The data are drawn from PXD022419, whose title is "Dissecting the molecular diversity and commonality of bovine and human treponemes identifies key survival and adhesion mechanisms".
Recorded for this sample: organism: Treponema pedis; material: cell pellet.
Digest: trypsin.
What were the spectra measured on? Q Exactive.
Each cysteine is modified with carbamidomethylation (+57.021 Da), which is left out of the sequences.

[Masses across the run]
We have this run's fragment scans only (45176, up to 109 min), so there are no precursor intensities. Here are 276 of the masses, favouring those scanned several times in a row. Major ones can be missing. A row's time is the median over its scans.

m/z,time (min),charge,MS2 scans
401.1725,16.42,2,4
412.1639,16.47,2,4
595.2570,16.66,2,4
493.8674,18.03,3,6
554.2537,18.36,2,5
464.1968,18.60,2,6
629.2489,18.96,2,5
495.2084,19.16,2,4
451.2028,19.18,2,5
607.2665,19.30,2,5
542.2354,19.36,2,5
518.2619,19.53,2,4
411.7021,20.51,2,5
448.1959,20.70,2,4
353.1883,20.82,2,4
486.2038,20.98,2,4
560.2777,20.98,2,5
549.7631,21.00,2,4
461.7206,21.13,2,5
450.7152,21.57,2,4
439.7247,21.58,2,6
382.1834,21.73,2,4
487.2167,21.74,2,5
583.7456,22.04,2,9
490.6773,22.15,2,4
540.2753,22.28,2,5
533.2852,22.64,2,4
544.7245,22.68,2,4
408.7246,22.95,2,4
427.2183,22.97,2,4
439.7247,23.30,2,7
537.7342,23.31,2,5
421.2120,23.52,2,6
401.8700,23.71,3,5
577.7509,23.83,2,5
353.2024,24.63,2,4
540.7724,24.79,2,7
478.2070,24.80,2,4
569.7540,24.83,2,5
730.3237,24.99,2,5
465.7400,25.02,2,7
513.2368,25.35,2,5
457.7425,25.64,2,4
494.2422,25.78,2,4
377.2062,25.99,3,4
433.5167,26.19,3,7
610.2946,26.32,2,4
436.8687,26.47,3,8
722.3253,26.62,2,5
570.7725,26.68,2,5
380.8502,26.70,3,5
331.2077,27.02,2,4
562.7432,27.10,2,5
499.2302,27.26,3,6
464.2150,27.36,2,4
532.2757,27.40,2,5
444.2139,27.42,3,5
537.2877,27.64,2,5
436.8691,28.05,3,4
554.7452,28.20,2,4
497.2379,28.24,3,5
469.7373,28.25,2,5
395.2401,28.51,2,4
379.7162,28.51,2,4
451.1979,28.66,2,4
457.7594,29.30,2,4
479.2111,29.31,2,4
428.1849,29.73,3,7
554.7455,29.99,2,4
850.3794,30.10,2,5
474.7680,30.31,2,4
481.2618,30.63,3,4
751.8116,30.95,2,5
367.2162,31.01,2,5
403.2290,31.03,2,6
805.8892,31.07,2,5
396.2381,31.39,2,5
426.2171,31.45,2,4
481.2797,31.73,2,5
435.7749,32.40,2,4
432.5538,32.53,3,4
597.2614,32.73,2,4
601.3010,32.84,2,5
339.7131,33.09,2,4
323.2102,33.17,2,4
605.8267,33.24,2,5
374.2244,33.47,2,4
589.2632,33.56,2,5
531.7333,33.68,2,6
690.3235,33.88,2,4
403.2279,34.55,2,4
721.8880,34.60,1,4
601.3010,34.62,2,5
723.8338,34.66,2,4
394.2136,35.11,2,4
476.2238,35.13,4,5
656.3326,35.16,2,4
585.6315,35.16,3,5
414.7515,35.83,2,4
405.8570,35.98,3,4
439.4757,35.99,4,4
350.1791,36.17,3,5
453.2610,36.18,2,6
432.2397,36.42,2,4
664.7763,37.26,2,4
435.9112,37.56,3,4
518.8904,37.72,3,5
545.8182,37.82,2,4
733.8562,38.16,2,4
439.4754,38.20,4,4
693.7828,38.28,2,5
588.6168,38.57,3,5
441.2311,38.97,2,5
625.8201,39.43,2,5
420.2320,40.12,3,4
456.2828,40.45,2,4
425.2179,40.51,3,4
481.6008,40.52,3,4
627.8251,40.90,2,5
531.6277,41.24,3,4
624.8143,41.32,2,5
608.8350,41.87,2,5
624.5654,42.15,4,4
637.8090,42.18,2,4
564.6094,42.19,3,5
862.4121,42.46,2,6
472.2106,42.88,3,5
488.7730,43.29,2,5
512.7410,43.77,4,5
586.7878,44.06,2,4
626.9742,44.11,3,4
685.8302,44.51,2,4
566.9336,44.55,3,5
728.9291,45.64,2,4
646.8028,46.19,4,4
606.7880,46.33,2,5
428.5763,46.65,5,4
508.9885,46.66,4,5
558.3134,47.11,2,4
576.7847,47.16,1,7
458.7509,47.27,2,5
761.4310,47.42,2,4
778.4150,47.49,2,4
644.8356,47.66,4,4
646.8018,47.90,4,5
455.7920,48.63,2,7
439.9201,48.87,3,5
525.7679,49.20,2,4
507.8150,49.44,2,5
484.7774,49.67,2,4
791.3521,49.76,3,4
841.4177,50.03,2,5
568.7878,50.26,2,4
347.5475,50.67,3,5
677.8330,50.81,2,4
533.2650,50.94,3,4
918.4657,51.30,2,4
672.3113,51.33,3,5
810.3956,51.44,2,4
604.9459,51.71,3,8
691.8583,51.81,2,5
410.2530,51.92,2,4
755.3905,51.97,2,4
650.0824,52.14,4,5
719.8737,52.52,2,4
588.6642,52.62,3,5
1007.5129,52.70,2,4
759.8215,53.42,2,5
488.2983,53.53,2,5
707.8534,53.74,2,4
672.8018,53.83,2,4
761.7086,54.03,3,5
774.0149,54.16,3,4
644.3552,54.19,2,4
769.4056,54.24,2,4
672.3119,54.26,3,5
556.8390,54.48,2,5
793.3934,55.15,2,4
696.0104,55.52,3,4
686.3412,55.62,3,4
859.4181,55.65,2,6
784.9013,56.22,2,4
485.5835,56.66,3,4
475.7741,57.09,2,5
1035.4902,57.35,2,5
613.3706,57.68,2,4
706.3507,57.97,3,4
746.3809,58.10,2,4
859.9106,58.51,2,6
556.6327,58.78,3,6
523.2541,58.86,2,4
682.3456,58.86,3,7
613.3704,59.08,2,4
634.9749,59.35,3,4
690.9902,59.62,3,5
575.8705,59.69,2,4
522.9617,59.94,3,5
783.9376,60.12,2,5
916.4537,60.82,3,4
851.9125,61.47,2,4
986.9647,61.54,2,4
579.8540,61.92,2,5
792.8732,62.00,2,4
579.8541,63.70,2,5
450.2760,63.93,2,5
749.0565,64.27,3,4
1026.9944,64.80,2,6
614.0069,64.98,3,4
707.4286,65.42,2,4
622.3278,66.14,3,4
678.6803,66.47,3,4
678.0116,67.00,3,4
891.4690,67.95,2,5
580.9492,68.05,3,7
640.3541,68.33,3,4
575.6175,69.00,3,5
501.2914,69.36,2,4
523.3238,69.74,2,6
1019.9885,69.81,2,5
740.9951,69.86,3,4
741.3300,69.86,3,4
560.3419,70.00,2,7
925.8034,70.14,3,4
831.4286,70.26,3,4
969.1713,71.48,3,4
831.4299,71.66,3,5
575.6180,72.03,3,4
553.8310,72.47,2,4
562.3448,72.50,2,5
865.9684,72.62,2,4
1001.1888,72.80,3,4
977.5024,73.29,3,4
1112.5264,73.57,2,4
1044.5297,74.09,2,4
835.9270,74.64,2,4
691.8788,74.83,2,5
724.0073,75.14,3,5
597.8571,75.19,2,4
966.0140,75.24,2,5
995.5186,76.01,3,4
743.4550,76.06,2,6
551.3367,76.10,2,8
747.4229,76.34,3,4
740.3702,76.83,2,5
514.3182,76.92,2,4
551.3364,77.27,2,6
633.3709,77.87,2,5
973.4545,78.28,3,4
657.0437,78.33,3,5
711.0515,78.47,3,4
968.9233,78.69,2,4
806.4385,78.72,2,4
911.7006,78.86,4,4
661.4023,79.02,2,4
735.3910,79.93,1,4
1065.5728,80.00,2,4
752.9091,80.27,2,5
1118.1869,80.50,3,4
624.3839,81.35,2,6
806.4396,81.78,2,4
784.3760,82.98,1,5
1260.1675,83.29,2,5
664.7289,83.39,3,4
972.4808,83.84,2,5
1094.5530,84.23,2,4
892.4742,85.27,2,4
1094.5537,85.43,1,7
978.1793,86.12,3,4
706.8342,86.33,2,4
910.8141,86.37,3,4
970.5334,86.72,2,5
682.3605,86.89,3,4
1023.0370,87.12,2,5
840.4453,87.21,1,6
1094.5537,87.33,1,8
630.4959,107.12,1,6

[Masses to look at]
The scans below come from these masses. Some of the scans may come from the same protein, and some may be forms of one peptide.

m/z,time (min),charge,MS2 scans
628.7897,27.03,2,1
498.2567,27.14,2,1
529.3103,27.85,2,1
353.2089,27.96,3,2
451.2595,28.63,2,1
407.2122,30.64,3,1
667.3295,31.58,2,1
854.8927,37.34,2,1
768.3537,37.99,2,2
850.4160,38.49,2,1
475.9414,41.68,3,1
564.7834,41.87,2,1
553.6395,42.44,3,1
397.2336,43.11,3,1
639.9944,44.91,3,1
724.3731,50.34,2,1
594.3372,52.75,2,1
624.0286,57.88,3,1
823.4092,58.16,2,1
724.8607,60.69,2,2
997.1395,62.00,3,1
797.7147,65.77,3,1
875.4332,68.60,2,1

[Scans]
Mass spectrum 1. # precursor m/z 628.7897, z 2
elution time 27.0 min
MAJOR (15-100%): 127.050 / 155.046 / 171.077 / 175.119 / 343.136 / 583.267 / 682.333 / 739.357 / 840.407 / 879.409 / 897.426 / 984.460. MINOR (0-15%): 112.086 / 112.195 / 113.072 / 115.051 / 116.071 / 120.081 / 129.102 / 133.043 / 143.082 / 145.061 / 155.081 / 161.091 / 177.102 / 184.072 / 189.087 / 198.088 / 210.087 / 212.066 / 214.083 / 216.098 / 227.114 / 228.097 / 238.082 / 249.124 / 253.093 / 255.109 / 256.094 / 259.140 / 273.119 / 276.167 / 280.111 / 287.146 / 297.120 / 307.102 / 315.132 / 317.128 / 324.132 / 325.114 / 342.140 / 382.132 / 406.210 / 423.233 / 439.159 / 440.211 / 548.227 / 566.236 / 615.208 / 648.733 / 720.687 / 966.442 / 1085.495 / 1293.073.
Marked peaks: 175.119 y1 | 276.167 y2 | 423.233 y3 | 583.267 y4 | 682.333 y5 | 739.357 y6 | 840.407 y7 | 897.426 y8 | 984.460 y9 | 1085.495 y10 | 273.119 b3 | 259.140 y2-NH3 | 406.210 y3-NH3 | 566.236 y4-NH3 | 879.409 y8-H2O | 440.211 y8-H2O^2+ | 966.442 y9-H2O | 155.046 b2-NH3 | 255.109 b3-H2O | 256.094 b3-NH3 | 342.140 b4-H2O | 127.050 int(SG-H2O) | 145.061 int(SG) | 161.091 int(TS-CO) | 171.077 int(TS-H2O) | 189.087 int(TS) | 198.088 int(NT-H2O) | 216.098 int(NT) | 249.124 int(FT) | 317.128 int(GVC) | 112.086 imm R-NH3 | 120.081 imm F | 133.043 imm C(cam)
Possible identities:
- GNTSGTGVCFTR (99%)
From: Pyruvate, phosphate dikinase (ppdK, S6A7V9, Treponema pedis)

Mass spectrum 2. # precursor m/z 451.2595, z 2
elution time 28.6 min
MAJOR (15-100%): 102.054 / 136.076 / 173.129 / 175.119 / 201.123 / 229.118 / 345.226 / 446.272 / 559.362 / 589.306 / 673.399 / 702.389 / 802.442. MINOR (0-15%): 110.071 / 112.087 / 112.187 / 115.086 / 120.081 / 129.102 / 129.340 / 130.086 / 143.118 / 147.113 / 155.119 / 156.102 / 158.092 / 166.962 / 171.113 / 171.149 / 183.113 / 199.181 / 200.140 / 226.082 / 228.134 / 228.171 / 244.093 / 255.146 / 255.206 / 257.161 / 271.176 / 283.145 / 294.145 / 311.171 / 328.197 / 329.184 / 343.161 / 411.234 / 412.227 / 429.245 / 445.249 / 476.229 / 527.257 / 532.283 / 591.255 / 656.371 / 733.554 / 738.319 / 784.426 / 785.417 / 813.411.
Marked peaks: 175.119 y1 | 345.226 y3 | 446.272 y4 | 559.362 y5 | 673.399 y6 | 802.442 y7 | 229.118 b2 | 343.161 b3 | 158.092 y1-NH3 | 271.176 y2-NH3 | 328.197 y3-NH3 | 429.245 y4-NH3 | 656.371 y6-NH3 | 784.426 y7-H2O | 785.417 y7-NH3 | 201.123 a2 | 143.118 int(GI-CO) | 171.113 int(GI) | 200.140 int(NI-CO) | 226.082 int(EN-H2O) | 228.134 int(NI) | 244.093 int(EN) | 311.171 int(NIT-H2O) | 329.184 int(NIT) | 102.054 imm E | 112.087 imm R-NH3
Possible identities:
- VENITGIR (99%)
From: Pyruvate, phosphate dikinase (ppdK, S6A7V9, Treponema pedis)

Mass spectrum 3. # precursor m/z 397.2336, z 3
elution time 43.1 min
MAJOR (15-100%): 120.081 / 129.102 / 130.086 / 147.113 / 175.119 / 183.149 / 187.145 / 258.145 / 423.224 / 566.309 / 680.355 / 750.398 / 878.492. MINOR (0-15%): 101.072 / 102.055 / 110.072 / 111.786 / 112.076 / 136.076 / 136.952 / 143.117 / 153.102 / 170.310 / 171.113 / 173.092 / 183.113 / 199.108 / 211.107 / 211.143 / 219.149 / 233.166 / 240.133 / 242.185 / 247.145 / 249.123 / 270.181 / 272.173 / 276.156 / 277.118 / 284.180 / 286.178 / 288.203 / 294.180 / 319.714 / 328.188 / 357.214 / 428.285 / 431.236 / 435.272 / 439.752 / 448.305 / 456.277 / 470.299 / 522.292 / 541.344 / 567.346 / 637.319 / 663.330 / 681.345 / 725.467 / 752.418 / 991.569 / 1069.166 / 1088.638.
Marked peaks: 147.113 y1 | 276.156 y2 | 423.224 y3 | 522.292 y4 | 637.319 y5 | 750.398 y6 | 878.492 y7 | 439.752 y7^2+ | 1088.638 y9 | 199.108 b2 | 129.102 y1-H2O | 130.086 y1-NH3 | 258.145 y2-H2O | 431.236 y7-NH3^2+ | 294.180 b3-H2O | 171.113 a2 | 328.188 int(LDV) | 357.214 int(KLD) | 470.299 int(IKLD) | 102.055 imm E | 120.081 imm F
Possible identities:
- TPIKLDVFEK (99%)
From: Pyruvate, phosphate dikinase (ppdK, S6A7V9, Treponema pedis)

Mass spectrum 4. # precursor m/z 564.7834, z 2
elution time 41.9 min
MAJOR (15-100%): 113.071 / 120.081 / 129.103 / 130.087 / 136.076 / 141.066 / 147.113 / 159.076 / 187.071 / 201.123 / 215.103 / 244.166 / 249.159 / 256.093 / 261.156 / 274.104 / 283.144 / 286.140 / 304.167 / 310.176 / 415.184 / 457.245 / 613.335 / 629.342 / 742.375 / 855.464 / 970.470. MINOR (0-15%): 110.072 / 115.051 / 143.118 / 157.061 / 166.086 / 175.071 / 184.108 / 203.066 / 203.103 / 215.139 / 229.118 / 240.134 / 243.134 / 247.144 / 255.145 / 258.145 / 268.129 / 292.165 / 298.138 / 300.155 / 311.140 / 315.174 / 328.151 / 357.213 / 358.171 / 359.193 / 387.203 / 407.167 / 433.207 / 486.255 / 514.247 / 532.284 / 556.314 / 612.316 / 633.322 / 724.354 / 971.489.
Marked peaks: 147.113 y1 | 310.176 y2 | 457.245 y3 | 556.314 y4 | 613.335 y5 | 742.375 y6 | 855.464 y7 | 159.076 b2 | 274.104 b3 | 129.103 y1-H2O | 130.087 y1-NH3 | 292.165 y2-H2O | 141.066 b2-H2O | 256.093 b3-H2O | 175.071 int(SD-CO) | 187.071 int(EG) | 201.123 int(DI-CO) | 203.066 int(SD) | 215.139 int(IE-CO) | 229.118 int(DI) | 243.134 int(IE) | 247.144 int(VF) | 268.129 int(EGV-H2O) | 283.144 int(FY-CO) | 286.140 int(EGV) | 300.155 int(IEG) | 304.167 int(GVF) | 311.140 int(FY) | 415.184 int(DIEG) | 433.207 int(EGVF) | 120.081 imm F | 136.076 imm Y
Possible identities:
- ASDIEGVFYK (99%)
From: Pyruvate, phosphate dikinase (ppdK, S6A7V9, Treponema pedis)

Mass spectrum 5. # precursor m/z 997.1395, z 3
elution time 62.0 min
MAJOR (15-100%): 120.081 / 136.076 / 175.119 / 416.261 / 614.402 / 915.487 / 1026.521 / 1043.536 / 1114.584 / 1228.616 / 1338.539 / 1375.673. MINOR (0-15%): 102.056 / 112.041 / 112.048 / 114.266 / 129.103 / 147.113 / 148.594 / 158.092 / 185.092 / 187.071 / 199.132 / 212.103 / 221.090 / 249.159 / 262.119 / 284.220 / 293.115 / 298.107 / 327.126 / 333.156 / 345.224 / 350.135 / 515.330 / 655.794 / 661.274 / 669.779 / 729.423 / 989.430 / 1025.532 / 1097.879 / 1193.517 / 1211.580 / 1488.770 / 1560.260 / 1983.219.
Marked peaks: 175.119 y1 | 345.224 y3 | 416.261 y4 | 515.330 y5 | 614.402 y6 | 729.423 y7 | 915.487 y9 | 1043.536 y10 | 1114.584 y11 | 1228.616 y12 | 1375.673 y13 | 1488.770 y14 | 327.126 b3 | 989.430 b9 | 1338.539 b12 | 669.779 b12^2+ | 158.092 y1-NH3 | 1025.532 y10-H2O | 1026.521 y10-NH3 | 1211.580 y12-NH3 | 661.274 b12-NH3^2+ | 185.092 a2 | 187.071 int(GE) | 212.103 int(PN) | 221.090 int(YG) | 262.119 int(FN) | 333.156 int(FNA) | 350.135 int(YGE) | 102.056 imm E | 120.081 imm F | 136.076 imm Y
Possible identities:
- DPNSGKNEFYGEYLFNAQGEDVVAGIR (99%)
From: Pyruvate, phosphate dikinase (ppdK, S6A7V9, Treponema pedis)

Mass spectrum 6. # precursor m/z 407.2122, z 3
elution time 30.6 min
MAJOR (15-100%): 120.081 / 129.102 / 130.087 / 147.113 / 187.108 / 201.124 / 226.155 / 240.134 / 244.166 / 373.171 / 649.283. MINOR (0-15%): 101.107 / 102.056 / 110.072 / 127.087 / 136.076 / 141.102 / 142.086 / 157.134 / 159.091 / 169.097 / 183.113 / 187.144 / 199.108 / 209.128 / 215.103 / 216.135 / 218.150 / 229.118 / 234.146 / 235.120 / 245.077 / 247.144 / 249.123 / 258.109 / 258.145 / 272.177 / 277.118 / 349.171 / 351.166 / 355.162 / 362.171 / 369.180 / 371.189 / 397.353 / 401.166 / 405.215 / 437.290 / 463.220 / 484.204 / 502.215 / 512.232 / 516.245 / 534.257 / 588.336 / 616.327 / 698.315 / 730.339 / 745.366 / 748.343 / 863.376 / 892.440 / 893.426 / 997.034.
Marked peaks: 147.113 y1 | 244.166 y2 | 616.327 y5 | 745.366 y6 | 892.440 y7 | 229.118 b2 | 129.102 y1-H2O | 130.087 y1-NH3 | 226.155 y2-H2O | 201.124 a2 | 355.162 int(KED-H2O) | 362.171 int(DVF) | 373.171 int(KED) | 405.215 int(FEK) | 502.215 int(EKED) | 534.257 int(FEKE) | 101.107 imm K | 102.056 imm E | 120.081 imm F
Possible identities:
- LDVFEKEDPK (99%)
From: Pyruvate, phosphate dikinase (ppdK, S6A7V9, Treponema pedis)

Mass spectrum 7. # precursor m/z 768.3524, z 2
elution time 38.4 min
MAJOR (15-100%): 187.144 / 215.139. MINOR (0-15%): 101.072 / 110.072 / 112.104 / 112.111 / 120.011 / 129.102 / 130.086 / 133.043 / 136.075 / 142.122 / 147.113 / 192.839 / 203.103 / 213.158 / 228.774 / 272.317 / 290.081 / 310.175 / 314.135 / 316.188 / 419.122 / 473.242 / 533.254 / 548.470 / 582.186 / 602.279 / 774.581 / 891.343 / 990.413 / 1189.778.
Marked peaks: 147.113 y1 | 310.175 y2 | 473.242 y3 | 602.279 y4 | 891.343 y6 | 990.413 y7 | 215.139 b2 | 316.188 b3 | 129.102 y1-H2O | 130.086 y1-NH3 | 187.144 a2 | 203.103 int(TT) | 290.081 int(CE) | 419.122 int(CEE) | 582.186 int(CEEY) | 133.043 imm C(cam) | 136.075 imm Y
Possible identities:
- TITTEVCEEYYK (99%)
From: Pyruvate, phosphate dikinase (ppdK, S6A7V9, Treponema pedis)

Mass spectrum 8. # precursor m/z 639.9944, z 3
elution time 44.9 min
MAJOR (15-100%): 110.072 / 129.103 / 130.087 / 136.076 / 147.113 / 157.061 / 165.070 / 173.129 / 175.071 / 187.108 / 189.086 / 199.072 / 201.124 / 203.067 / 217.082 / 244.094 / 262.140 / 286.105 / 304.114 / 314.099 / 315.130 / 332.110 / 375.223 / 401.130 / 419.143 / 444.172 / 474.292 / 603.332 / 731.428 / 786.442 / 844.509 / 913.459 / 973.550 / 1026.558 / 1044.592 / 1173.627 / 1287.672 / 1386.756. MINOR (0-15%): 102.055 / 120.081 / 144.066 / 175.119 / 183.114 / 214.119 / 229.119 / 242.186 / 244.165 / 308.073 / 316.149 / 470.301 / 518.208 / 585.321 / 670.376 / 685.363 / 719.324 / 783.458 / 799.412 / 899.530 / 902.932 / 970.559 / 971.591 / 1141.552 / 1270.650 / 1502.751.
Marked peaks: 147.113 y1 | 262.140 y2 | 375.223 y3 | 474.292 y4 | 603.332 y5 | 731.428 y6 | 844.509 y7 | 973.550 y8 | 1044.592 y9 | 1173.627 y10 | 1287.672 y11 | 1386.756 y12 | 902.932 y16^2+ | 201.124 b2 | 316.149 b3 | 129.103 y1-H2O | 130.087 y1-NH3 | 585.321 y5-H2O | 1270.650 y11-NH3 | 685.363 y12-NH3^2+ | 183.114 b2-H2O | 173.129 a2 | 175.071 int(SD-CO) | 189.086 int(DT-CO) | 199.072 int(DT-H2O) | 203.067 int(SD) | 214.119 int(VN) | 217.082 int(DT) | 229.119 int(EV) | 242.186 int(LK) | 244.094 int(NE) | 286.105 int(SDT-H2O) | 304.114 int(SDT) | 314.099 int(DTD-H2O) | 315.130 int(NEA) | 332.110 int(DTD) | 419.143 int(SDTD) | 444.172 int(NEAE) | 102.055 imm E
Possible identities:
- ISDTDVNEAELKEVIDK (99%)
From: Pyruvate, phosphate dikinase (ppdK, S6A7V9, Treponema pedis)

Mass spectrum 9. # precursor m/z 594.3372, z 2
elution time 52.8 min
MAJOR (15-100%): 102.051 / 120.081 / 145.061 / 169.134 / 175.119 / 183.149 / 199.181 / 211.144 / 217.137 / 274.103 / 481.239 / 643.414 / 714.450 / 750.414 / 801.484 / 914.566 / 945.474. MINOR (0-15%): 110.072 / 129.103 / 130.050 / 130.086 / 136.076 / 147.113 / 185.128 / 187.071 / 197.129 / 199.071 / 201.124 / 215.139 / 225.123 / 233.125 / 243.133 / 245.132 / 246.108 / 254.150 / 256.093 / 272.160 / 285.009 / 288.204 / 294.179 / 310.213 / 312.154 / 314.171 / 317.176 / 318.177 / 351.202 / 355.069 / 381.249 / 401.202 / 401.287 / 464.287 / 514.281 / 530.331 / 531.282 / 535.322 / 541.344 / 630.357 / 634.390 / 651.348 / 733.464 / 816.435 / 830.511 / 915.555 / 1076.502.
Marked peaks: 175.119 y1 | 288.204 y2 | 401.287 y3 | 530.331 y4 | 643.414 y5 | 714.450 y6 | 801.484 y7 | 914.566 y8 | 145.061 b2 | 274.103 b3 | 256.093 b3-H2O | 246.108 a3 | 254.150 int(LSA-H2O) | 272.160 int(LSA) | 314.171 int(ALE) | 401.202 int(ELSA)
Possible identities:
- SGELSALEIIR (99%)
From: Glutamyl-tRNA(Gln) amidotransferase subunit A (gatA, S6A3M9, Treponema pedis)
Further peaks fit a co-eluting peptide: LLPIVAVYGNK, charge 2, m/z 593.87; its peaks: 147.113 y1 | 318.177 y3 | 481.239 y4 | 651.348 y6 | 750.414 y7

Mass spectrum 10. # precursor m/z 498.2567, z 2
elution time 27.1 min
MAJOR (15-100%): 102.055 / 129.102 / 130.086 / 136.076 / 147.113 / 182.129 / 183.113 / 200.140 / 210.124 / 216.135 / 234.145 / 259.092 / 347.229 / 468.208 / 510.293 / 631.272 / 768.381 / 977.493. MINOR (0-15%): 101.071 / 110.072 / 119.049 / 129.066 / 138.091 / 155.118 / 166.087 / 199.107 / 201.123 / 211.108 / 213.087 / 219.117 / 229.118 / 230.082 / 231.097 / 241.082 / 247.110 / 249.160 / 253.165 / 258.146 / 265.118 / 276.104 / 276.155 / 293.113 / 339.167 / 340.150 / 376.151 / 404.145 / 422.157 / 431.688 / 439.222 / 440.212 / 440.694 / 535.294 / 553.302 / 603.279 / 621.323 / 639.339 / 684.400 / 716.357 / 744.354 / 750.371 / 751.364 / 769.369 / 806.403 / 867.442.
Marked peaks: 147.113 y1 | 234.145 y2 | 347.229 y3 | 510.293 y4 | 639.339 y5 | 768.381 y6 | 867.442 y7 | 129.102 y1-H2O | 130.086 y1-NH3 | 216.135 y2-H2O | 621.323 y5-H2O | 750.371 y6-H2O | 210.124 b2-H2O | 211.108 b2-NH3 | 339.167 b3-H2O | 340.150 b3-NH3 | 468.208 b4-H2O | 631.272 b5-H2O | 744.354 b6-H2O | 101.071 a1 | 200.140 a2 | 183.113 int(LS-H2O) | 201.123 int(LS) | 229.118 int(VE) | 231.097 int(EE-CO) | 241.082 int(EE-H2O) | 259.092 int(EE) | 265.118 int(EY-CO) | 293.113 int(EY) | 404.145 int(EEY-H2O) | 422.157 int(EEY) | 102.055 imm E | 136.076 imm Y
Possible identities:
- QVEEYLSK (99%)
From: Pyruvate, phosphate dikinase (ppdK, S6A7V9, Treponema pedis)

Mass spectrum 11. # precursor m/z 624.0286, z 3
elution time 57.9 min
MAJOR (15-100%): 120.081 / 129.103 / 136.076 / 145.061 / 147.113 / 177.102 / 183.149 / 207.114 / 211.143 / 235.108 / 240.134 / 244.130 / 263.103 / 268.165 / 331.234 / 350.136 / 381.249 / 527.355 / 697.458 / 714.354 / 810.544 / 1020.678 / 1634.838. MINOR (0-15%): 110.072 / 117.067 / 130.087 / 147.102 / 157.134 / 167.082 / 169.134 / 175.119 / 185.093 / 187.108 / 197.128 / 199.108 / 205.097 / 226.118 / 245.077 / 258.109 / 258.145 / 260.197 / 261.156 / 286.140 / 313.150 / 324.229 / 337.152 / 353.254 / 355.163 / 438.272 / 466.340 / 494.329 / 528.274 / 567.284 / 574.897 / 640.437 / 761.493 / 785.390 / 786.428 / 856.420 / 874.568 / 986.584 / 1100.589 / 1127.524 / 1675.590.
Marked peaks: 147.113 y1 | 260.197 y2 | 331.234 y3 | 527.355 y5 | 640.437 y6 | 697.458 y7 | 810.544 y8 | 1020.678 y10 | 574.897 y11^2+ | 145.061 b2 | 244.130 b3 | 129.103 y1-H2O | 130.087 y1-NH3 | 226.118 b3-H2O | 313.150 b4-H2O | 117.067 a2 | 268.165 int(GLP) | 324.229 int(PLL) | 350.136 int(SFD) | 381.249 int(PLLG) | 120.081 imm F
Possible identities:
- SGVSFDEKPLLGLPVAIK (99%)
From: Glutamyl-tRNA(Gln) amidotransferase subunit A (gatA, S6A3M9, Treponema pedis)

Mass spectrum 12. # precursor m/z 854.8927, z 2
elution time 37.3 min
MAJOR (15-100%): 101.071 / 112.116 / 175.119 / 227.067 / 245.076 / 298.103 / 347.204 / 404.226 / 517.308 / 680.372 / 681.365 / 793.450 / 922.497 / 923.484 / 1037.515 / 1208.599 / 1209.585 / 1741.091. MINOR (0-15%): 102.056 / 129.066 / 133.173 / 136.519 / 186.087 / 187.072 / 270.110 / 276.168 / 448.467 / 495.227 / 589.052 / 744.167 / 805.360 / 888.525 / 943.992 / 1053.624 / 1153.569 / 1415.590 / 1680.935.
Marked peaks: 175.119 y1 | 276.168 y2 | 404.226 y3 | 517.308 y4 | 680.372 y5 | 793.450 y6 | 922.497 y7 | 1037.515 y8 | 1208.599 y10 | 245.076 b2 | 227.067 b2-H2O | 298.103 b3-H2O | 1415.590 b13-H2O | 102.056 a1 | 129.066 int(AG) | 186.087 int(GQ) | 187.072 int(DA) | 101.071 imm Q
Possible identities:
- EDAGQGNDELYIQTR (99%)
From: Glutamyl-tRNA(Gln) amidotransferase subunit A (gatA, S6A3M9, Treponema pedis)

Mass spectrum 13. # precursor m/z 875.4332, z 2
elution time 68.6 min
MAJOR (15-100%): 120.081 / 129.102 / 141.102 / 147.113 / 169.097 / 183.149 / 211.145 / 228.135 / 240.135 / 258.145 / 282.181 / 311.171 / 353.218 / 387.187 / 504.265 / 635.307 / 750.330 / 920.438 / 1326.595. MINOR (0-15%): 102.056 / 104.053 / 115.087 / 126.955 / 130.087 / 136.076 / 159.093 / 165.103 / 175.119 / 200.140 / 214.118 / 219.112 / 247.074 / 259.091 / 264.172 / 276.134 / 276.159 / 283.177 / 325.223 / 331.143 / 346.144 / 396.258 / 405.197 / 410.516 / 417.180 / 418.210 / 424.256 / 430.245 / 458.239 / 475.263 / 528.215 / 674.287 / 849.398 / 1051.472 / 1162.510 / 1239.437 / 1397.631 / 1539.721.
Marked peaks: 147.113 y1 | 276.159 y2 | 405.197 y3 | 504.265 y4 | 635.307 y5 | 750.330 y6 | 849.398 y7 | 920.438 y8 | 1051.472 y9 | 1326.595 y11 | 1397.631 y12 | 1539.721 y14 | 211.145 b2 | 282.181 b3 | 353.218 b4 | 424.256 b5 | 129.102 y1-H2O | 130.087 y1-NH3 | 258.145 y2-H2O | 387.187 y3-H2O | 1162.510 y10-NH3 | 264.172 b3-H2O | 183.149 a2 | 325.223 a4 | 396.258 a5 | 141.102 int(PA-CO) | 169.097 int(PA) | 214.118 int(AAA) | 219.112 int(AF) | 240.135 int(PAA) | 247.074 int(DM) | 259.091 int(EE) | 276.134 int(FQ) | 311.171 int(PAAA) | 331.143 int(QMA) | 346.144 int(VDM) | 417.180 int(MAVD) | 418.210 int(AAFQ) | 458.239 int(PAAAF) | 102.056 imm E | 104.053 imm M | 120.081 imm F
Possible identities:
- LPAAAFQMAVDMVEEK (99%)
From: Pyruvate, phosphate dikinase (ppdK, S6A7V9, Treponema pedis)

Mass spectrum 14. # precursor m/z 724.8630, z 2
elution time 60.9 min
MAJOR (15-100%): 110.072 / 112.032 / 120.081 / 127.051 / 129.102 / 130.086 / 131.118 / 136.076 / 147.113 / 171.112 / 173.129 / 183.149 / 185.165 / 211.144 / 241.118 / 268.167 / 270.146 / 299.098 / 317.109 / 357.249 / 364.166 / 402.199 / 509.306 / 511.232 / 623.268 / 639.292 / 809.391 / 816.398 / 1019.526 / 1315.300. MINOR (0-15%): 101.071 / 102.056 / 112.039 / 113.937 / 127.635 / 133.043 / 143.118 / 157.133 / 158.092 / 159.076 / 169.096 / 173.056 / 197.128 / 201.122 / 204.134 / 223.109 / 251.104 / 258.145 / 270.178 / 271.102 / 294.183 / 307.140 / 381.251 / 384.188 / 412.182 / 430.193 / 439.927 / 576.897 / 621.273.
Marked peaks: 147.113 y1 | 204.134 y2 | 364.166 y3 | 511.232 y4 | 639.292 y5 | 809.391 y7 | 1019.526 y9 | 173.056 b2 | 317.109 b4 | 430.193 b5 | 129.102 y1-H2O | 130.086 y1-NH3 | 299.098 b4-H2O | 412.182 b5-H2O | 402.199 a5 | 258.145 int(SGL) | 268.167 int(GLP) | 381.251 int(GLPI) | 509.306 int(PIGIQ) | 101.071 imm Q | 120.081 imm F | 133.043 imm C(cam)
Possible identities:
- N[Deamidated]GSGLPIGIQFCGK (98%)
From: Glutamyl-tRNA(Gln) amidotransferase subunit A (gatA, S6A3M9, Treponema pedis)

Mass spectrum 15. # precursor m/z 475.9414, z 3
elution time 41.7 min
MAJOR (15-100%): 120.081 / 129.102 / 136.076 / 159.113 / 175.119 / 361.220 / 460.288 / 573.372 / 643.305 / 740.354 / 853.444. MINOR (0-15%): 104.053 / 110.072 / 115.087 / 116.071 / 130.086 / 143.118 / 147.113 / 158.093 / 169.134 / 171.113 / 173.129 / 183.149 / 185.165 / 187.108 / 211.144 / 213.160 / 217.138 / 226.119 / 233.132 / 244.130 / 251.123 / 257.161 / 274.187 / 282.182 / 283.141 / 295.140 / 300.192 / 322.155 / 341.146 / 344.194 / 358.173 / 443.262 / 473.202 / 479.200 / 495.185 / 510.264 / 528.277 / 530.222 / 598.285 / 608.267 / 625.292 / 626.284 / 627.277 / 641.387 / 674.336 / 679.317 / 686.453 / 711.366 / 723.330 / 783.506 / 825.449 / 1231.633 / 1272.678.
Marked peaks: 175.119 y1 | 274.187 y2 | 361.220 y3 | 460.288 y4 | 573.372 y5 | 686.453 y6 | 783.506 y7 | 171.113 b2 | 528.277 b5 | 643.305 b6 | 322.155 b6^2+ | 740.354 b7 | 853.444 b8 | 158.093 y1-NH3 | 257.161 y2-NH3 | 344.194 y3-NH3 | 443.262 y4-NH3 | 510.264 b5-H2O | 625.292 b6-H2O | 626.284 b6-NH3 | 723.330 b7-NH3 | 143.118 a2 | 825.449 a8 | 159.113 int(VS-CO) | 183.149 int(PL-CO) | 185.165 int(LV-CO) | 187.108 int(VS) | 211.144 int(PL) | 213.160 int(LV) | 244.130 int(DK) | 282.182 int(LVS-H2O) | 300.192 int(LVS) | 358.173 int(DKN) | 473.202 int(DKND)
Possible identities:
- LGDKNDPLLVSVR (99%)
From: Pyruvate, phosphate dikinase (ppdK, S6A7V9, Treponema pedis)

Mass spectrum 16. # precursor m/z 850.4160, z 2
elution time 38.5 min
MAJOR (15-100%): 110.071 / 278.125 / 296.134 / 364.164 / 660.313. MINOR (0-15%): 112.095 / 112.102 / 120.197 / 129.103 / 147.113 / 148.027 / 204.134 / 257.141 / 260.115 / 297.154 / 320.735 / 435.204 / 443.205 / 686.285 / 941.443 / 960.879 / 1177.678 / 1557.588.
Marked peaks: 147.113 y1 | 204.134 y2 | 364.164 y3 | 435.204 y4 | 660.313 y7 | 296.134 b3 | 443.205 b4 | 686.285 b7 | 941.443 b10 | 129.103 y1-H2O | 278.125 b3-H2O | 297.154 int(PGAA) | 110.071 imm H
Possible identities:
- ASHFADGIAAVPGAACGK (99%)
From: Pyruvate, phosphate dikinase (ppdK, S6A7V9, Treponema pedis)

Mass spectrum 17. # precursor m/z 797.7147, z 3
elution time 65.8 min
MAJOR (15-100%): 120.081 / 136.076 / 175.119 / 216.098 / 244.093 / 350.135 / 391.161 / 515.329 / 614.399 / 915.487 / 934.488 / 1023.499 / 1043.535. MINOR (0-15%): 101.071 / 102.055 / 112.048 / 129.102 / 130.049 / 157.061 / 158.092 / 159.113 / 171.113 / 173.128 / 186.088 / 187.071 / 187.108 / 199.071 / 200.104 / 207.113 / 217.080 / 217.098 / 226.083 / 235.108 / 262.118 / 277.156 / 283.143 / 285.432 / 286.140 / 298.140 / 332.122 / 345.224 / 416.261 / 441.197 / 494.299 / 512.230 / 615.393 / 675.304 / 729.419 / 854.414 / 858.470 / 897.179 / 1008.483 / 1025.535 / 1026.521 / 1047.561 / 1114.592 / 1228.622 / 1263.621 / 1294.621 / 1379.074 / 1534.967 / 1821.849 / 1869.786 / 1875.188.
Relative to scan 5, this peptide measures about 598.27 Da lighter. The peaks in common include that scan's y3, y4, y5, y6, y7, y9, y11 and y12. Shifted by that mass: that scan's b9 to 391.161 (b3 here).
Marked peaks: 175.119 y1 | 345.224 y3 | 416.261 y4 | 515.329 y5 | 614.399 y6 | 729.419 y7 | 858.470 y8 | 915.487 y9 | 1114.592 y11 | 1228.622 y12 | 244.093 b2 | 391.161 b3 | 158.092 y1-NH3 | 1025.535 y10-H2O | 1026.521 y10-NH3 | 226.083 b2-H2O | 216.098 a2 | 171.113 int(VA) | 186.088 int(NA) | 187.071 int(GE) | 200.104 int(AQ) | 262.118 int(FN) | 277.156 int(YL) | 332.122 int(YGE-H2O) | 350.135 int(YGE) | 101.071 imm Q | 102.055 imm E | 120.081 imm F | 136.076 imm Y
Possible identities:
- NEFYGEYLFNAQGEDVVAGIR (99%)
From: Pyruvate, phosphate dikinase (ppdK, S6A7V9, Treponema pedis)

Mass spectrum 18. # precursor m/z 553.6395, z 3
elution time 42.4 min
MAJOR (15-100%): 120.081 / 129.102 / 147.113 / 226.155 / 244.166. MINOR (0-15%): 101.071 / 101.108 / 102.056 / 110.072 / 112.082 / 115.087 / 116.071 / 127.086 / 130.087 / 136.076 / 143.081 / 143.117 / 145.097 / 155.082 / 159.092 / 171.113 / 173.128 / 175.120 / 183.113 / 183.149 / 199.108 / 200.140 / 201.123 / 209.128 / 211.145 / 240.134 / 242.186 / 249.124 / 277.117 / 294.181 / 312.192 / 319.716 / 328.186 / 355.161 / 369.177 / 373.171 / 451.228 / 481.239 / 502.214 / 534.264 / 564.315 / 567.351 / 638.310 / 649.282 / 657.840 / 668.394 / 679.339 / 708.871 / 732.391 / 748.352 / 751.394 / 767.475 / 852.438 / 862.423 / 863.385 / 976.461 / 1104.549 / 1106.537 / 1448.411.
Against scan 6, this peptide measures about 439.28 Da heavier. Recurring here: that scan's y1 and y2. Moved by the same mass: scan 6's b2 to 668.394 (b6 here).
Marked peaks: 147.113 y1 | 244.166 y2 | 1106.537 y9 | 199.108 b2 | 312.192 b3 | 668.394 b6 | 129.102 y1-H2O | 130.087 y1-NH3 | 226.155 y2-H2O | 294.181 b3-H2O | 171.113 a2 | 328.186 int(LDV) | 355.161 int(KED-H2O) | 373.171 int(KED) | 502.214 int(EKED) | 567.351 int(PIKLD) | 101.108 imm K | 102.056 imm E | 120.081 imm F
Possible identities:
- TPIKLDVFEKEDPK (99%)
From: Pyruvate, phosphate dikinase (ppdK, S6A7V9, Treponema pedis)

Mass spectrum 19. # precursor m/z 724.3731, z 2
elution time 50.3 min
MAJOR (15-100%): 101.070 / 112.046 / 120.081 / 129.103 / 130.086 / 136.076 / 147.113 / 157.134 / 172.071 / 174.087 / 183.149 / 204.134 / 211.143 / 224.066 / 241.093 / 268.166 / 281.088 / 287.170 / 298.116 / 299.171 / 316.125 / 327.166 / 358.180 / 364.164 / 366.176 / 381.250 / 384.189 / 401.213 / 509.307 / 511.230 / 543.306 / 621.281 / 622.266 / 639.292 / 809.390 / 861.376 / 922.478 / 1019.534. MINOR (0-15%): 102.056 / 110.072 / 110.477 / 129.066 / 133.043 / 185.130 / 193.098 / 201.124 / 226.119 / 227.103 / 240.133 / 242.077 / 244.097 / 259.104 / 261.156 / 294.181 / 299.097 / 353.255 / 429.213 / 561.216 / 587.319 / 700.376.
Relative to scan 14, the neutral mass is about 0.98 Da lighter. Recurring here: scan 14's y1, y2, y3, y4, y5, y7 and y9. Moved by the same mass: that scan's b2 to 172.071, b4 to 316.125, b5 to 429.213.
Marked peaks: 147.113 y1 | 204.134 y2 | 364.164 y3 | 511.230 y4 | 639.292 y5 | 809.390 y7 | 922.478 y8 | 1019.534 y9 | 172.071 b2 | 259.104 b3 | 316.125 b4 | 429.213 b5 | 129.103 y1-H2O | 130.086 y1-NH3 | 622.266 y5-NH3 | 241.093 b3-H2O | 242.077 b3-NH3 | 298.116 b4-H2O | 299.097 b4-NH3 | 401.213 a5 | 183.149 int(LP-CO) | 211.143 int(LP) | 268.166 int(GLP) | 299.171 int(GIQ) | 381.250 int(GLPI) | 509.307 int(PIGIQ) | 101.070 imm Q | 120.081 imm F | 133.043 imm C(cam)
Possible identities:
- NGSGLPIGIQFCGK (99%)
From: Glutamyl-tRNA(Gln) amidotransferase subunit A (gatA, S6A3M9, Treponema pedis)

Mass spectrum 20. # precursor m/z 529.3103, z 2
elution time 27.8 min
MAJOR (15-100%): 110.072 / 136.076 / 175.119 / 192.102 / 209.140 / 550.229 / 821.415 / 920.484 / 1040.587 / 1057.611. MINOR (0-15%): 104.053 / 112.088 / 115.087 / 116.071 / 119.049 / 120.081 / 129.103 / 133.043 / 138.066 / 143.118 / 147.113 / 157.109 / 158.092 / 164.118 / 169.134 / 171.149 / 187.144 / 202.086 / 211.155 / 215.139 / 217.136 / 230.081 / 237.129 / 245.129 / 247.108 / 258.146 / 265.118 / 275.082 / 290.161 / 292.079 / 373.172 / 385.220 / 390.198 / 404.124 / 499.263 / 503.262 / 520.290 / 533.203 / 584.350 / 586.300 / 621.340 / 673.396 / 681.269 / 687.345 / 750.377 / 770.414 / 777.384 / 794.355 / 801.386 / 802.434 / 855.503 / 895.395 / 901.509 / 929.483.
Against scan 2, the neutral mass is about 156.10 Da heavier. Recurring here: that scan's y1, y6 and y7. Shifted by that mass: scan 2's b2 to 385.220 (b3 here), b3 to 499.263 (b4 here).
Marked peaks: 175.119 y1 | 673.396 y6 | 802.434 y7 | 901.509 y8 | 385.220 b3 | 499.263 b4 | 770.414 b7 | 157.109 y1-H2O | 158.092 y1-NH3 | 1057.611 p | 112.088 imm R-NH3
Possible identities:
- RVENITGIR (90%)
From: Pyruvate, phosphate dikinase (ppdK, S6A7V9, Treponema pedis)
Further peaks fit a co-eluting peptide: YTLMCNEK, charge 2, m/z 529.74; its peaks: 147.113 y1 | 265.118 b2 | 390.198 y3 | 550.229 y4 | 681.269 y5 | 794.355 y6 | 895.395 y7

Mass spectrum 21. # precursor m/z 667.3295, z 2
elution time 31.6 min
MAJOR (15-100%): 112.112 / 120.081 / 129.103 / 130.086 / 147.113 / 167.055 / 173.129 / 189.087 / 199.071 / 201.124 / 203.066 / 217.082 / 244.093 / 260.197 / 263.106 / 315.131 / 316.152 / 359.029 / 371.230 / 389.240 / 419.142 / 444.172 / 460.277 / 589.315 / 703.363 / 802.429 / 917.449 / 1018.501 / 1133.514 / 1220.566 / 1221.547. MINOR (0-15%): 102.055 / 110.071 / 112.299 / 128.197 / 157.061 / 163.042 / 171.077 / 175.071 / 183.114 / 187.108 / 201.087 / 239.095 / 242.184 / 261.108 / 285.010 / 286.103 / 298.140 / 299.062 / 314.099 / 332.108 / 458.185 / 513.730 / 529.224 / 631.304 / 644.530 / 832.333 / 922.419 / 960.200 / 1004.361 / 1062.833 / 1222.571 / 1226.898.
Against scan 8, the neutral mass is about 584.32 Da lighter. The peaks in common include that scan's b2, b3 and y1. Moved by the same mass: that scan's y7 to 260.197 (y2 here), y8 to 389.240 (y3 here), y9 to 460.277 (y4 here), y10 to 589.315 (y5 here), y11 to 703.363 (y6 here).
Marked peaks: 147.113 y1 | 260.197 y2 | 389.240 y3 | 460.277 y4 | 589.315 y5 | 703.363 y6 | 802.429 y7 | 917.449 y8 | 1018.501 y9 | 1220.566 y11 | 201.124 b2 | 316.152 b3 | 129.103 y1-H2O | 130.086 y1-NH3 | 242.184 y2-H2O | 371.230 y3-H2O | 183.114 b2-H2O | 298.140 b3-H2O | 173.129 a2 | 175.071 int(SD-CO) | 189.087 int(DT-CO) | 199.071 int(DT-H2O) | 201.087 int(EA) | 203.066 int(SD) | 217.082 int(DT) | 244.093 int(NE) | 314.099 int(DTD-H2O) | 315.131 int(NEA) | 332.108 int(DTD) | 419.142 int(SDTD) | 444.172 int(NEAE) | 458.185 int(DVNE) | 102.055 imm E
Possible identities:
- ISDTDVNEAELK (99%)
From: Pyruvate, phosphate dikinase (ppdK, S6A7V9, Treponema pedis)

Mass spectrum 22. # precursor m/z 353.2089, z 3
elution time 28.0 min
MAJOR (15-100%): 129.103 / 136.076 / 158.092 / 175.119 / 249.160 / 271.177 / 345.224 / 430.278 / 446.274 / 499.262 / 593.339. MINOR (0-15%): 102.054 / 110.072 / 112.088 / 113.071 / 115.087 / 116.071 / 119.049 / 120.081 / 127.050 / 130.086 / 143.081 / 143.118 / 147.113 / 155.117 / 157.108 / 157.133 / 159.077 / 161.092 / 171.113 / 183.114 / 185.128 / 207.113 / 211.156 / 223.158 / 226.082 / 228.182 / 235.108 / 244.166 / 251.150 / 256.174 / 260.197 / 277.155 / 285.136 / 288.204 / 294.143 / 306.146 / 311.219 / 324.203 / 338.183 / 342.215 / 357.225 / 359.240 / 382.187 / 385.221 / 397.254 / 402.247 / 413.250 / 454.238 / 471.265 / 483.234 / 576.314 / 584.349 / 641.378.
Same neutral mass as scan 20, in a different charge state and at about the same time. The peaks in common include that scan's b3, b4 and y1.
Marked peaks: 175.119 y1 | 288.204 y2 | 345.224 y3 | 446.274 y4 | 256.174 b2 | 385.221 b3 | 499.262 b4 | 157.108 y1-H2O | 158.092 y1-NH3 | 271.177 y2-NH3 | 120.081 b2-NH3^2+ | 228.182 a2 | 357.225 a3 | 471.265 a4 | 102.054 imm E | 112.088 imm R-NH3
Possible identities:
- RVENITGIR (99%)
From: Pyruvate, phosphate dikinase (ppdK, S6A7V9, Treponema pedis)

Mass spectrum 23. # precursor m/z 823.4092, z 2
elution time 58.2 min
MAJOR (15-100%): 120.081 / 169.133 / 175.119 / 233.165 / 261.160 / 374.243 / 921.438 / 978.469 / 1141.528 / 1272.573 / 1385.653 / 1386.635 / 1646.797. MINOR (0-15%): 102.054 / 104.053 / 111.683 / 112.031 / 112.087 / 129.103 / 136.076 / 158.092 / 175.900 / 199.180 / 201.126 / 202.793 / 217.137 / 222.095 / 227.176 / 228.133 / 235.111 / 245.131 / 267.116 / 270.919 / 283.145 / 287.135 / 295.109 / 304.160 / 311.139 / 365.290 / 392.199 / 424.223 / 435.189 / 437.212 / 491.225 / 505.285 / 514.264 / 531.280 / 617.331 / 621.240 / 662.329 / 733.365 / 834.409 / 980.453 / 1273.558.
Marked peaks: 175.119 y1 | 304.160 y2 | 531.280 y4 | 662.329 y5 | 733.365 y6 | 834.409 y7 | 921.438 y8 | 978.469 y9 | 1141.528 y10 | 1272.573 y11 | 1385.653 y12 | 261.160 b2 | 374.243 b3 | 505.285 b4 | 158.092 y1-NH3 | 287.135 y2-NH3 | 514.264 y4-NH3 | 233.165 a2 | 199.180 int(IL-CO) | 217.137 int(LM-CO) | 227.176 int(IL) | 228.133 int(NI) | 245.131 int(LM) | 267.116 int(MY-CO) | 295.109 int(MY) | 102.054 imm E | 104.053 imm M | 112.087 imm R-NH3 | 120.081 imm F | 136.076 imm Y
Possible identities:
- FILMYGSTAMNIER (99%)
From: Pyruvate, phosphate dikinase (ppdK, S6A7V9, Treponema pedis)

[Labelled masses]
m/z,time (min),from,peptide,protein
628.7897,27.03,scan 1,GNTSGTGVCFTR,ppdK
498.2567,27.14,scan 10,QVEEYLSK,ppdK
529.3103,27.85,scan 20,RVENITGIR,ppdK
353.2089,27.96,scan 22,RVENITGIR,ppdK
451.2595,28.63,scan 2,VENITGIR,ppdK
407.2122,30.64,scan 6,LDVFEKEDPK,ppdK
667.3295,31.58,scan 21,ISDTDVNEAELK,ppdK
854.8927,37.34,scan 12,EDAGQGNDELYIQTR,gatA
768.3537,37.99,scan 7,TITTEVCEEYYK,ppdK
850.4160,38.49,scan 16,ASHFADGIAAVPGAACGK,ppdK
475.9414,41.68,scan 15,LGDKNDPLLVSVR,ppdK
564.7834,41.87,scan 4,ASDIEGVFYK,ppdK
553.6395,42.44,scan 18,TPIKLDVFEKEDPK,ppdK
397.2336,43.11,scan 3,TPIKLDVFEK,ppdK
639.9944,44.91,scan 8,ISDTDVNEAELKEVIDK,ppdK
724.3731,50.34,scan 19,NGSGLPIGIQFCGK,gatA
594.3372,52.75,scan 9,SGELSALEIIR,gatA
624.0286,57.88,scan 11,SGVSFDEKPLLGLPVAIK,gatA
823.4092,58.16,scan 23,FILMYGSTAMNIER,ppdK
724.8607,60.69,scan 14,N[Deamidated]GSGLPIGIQFCGK,gatA
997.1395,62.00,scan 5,DPNSGKNEFYGEYLFNAQGEDVVAGIR,ppdK
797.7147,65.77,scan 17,NEFYGEYLFNAQGEDVVAGIR,ppdK
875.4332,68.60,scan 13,LPAAAFQMAVDMVEEK,ppdK

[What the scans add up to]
- Scans 1, 2, 3, 4, 5, 6, 7, 8, 10, 13, 15, 16, 17, 18, 20, 21, 22 and 23: 17 peptides of Pyruvate, phosphate dikinase (ppdK, S6A7V9, Treponema pedis). These scans cover residues 47-58, 70-77, 86-98, 142-155, 182-198, 240-248, 263-315, 357-372, 385-394 and 406-423 of its 939 residues.
- Scans 9, 11, 12, 14 and 19: 4 peptides of Glutamyl-tRNA(Gln) amidotransferase subunit A (gatA, S6A3M9, Treponema pedis). These scans cover residues 16-26, 65-82, 340-354 and 453-466 of its 483 residues.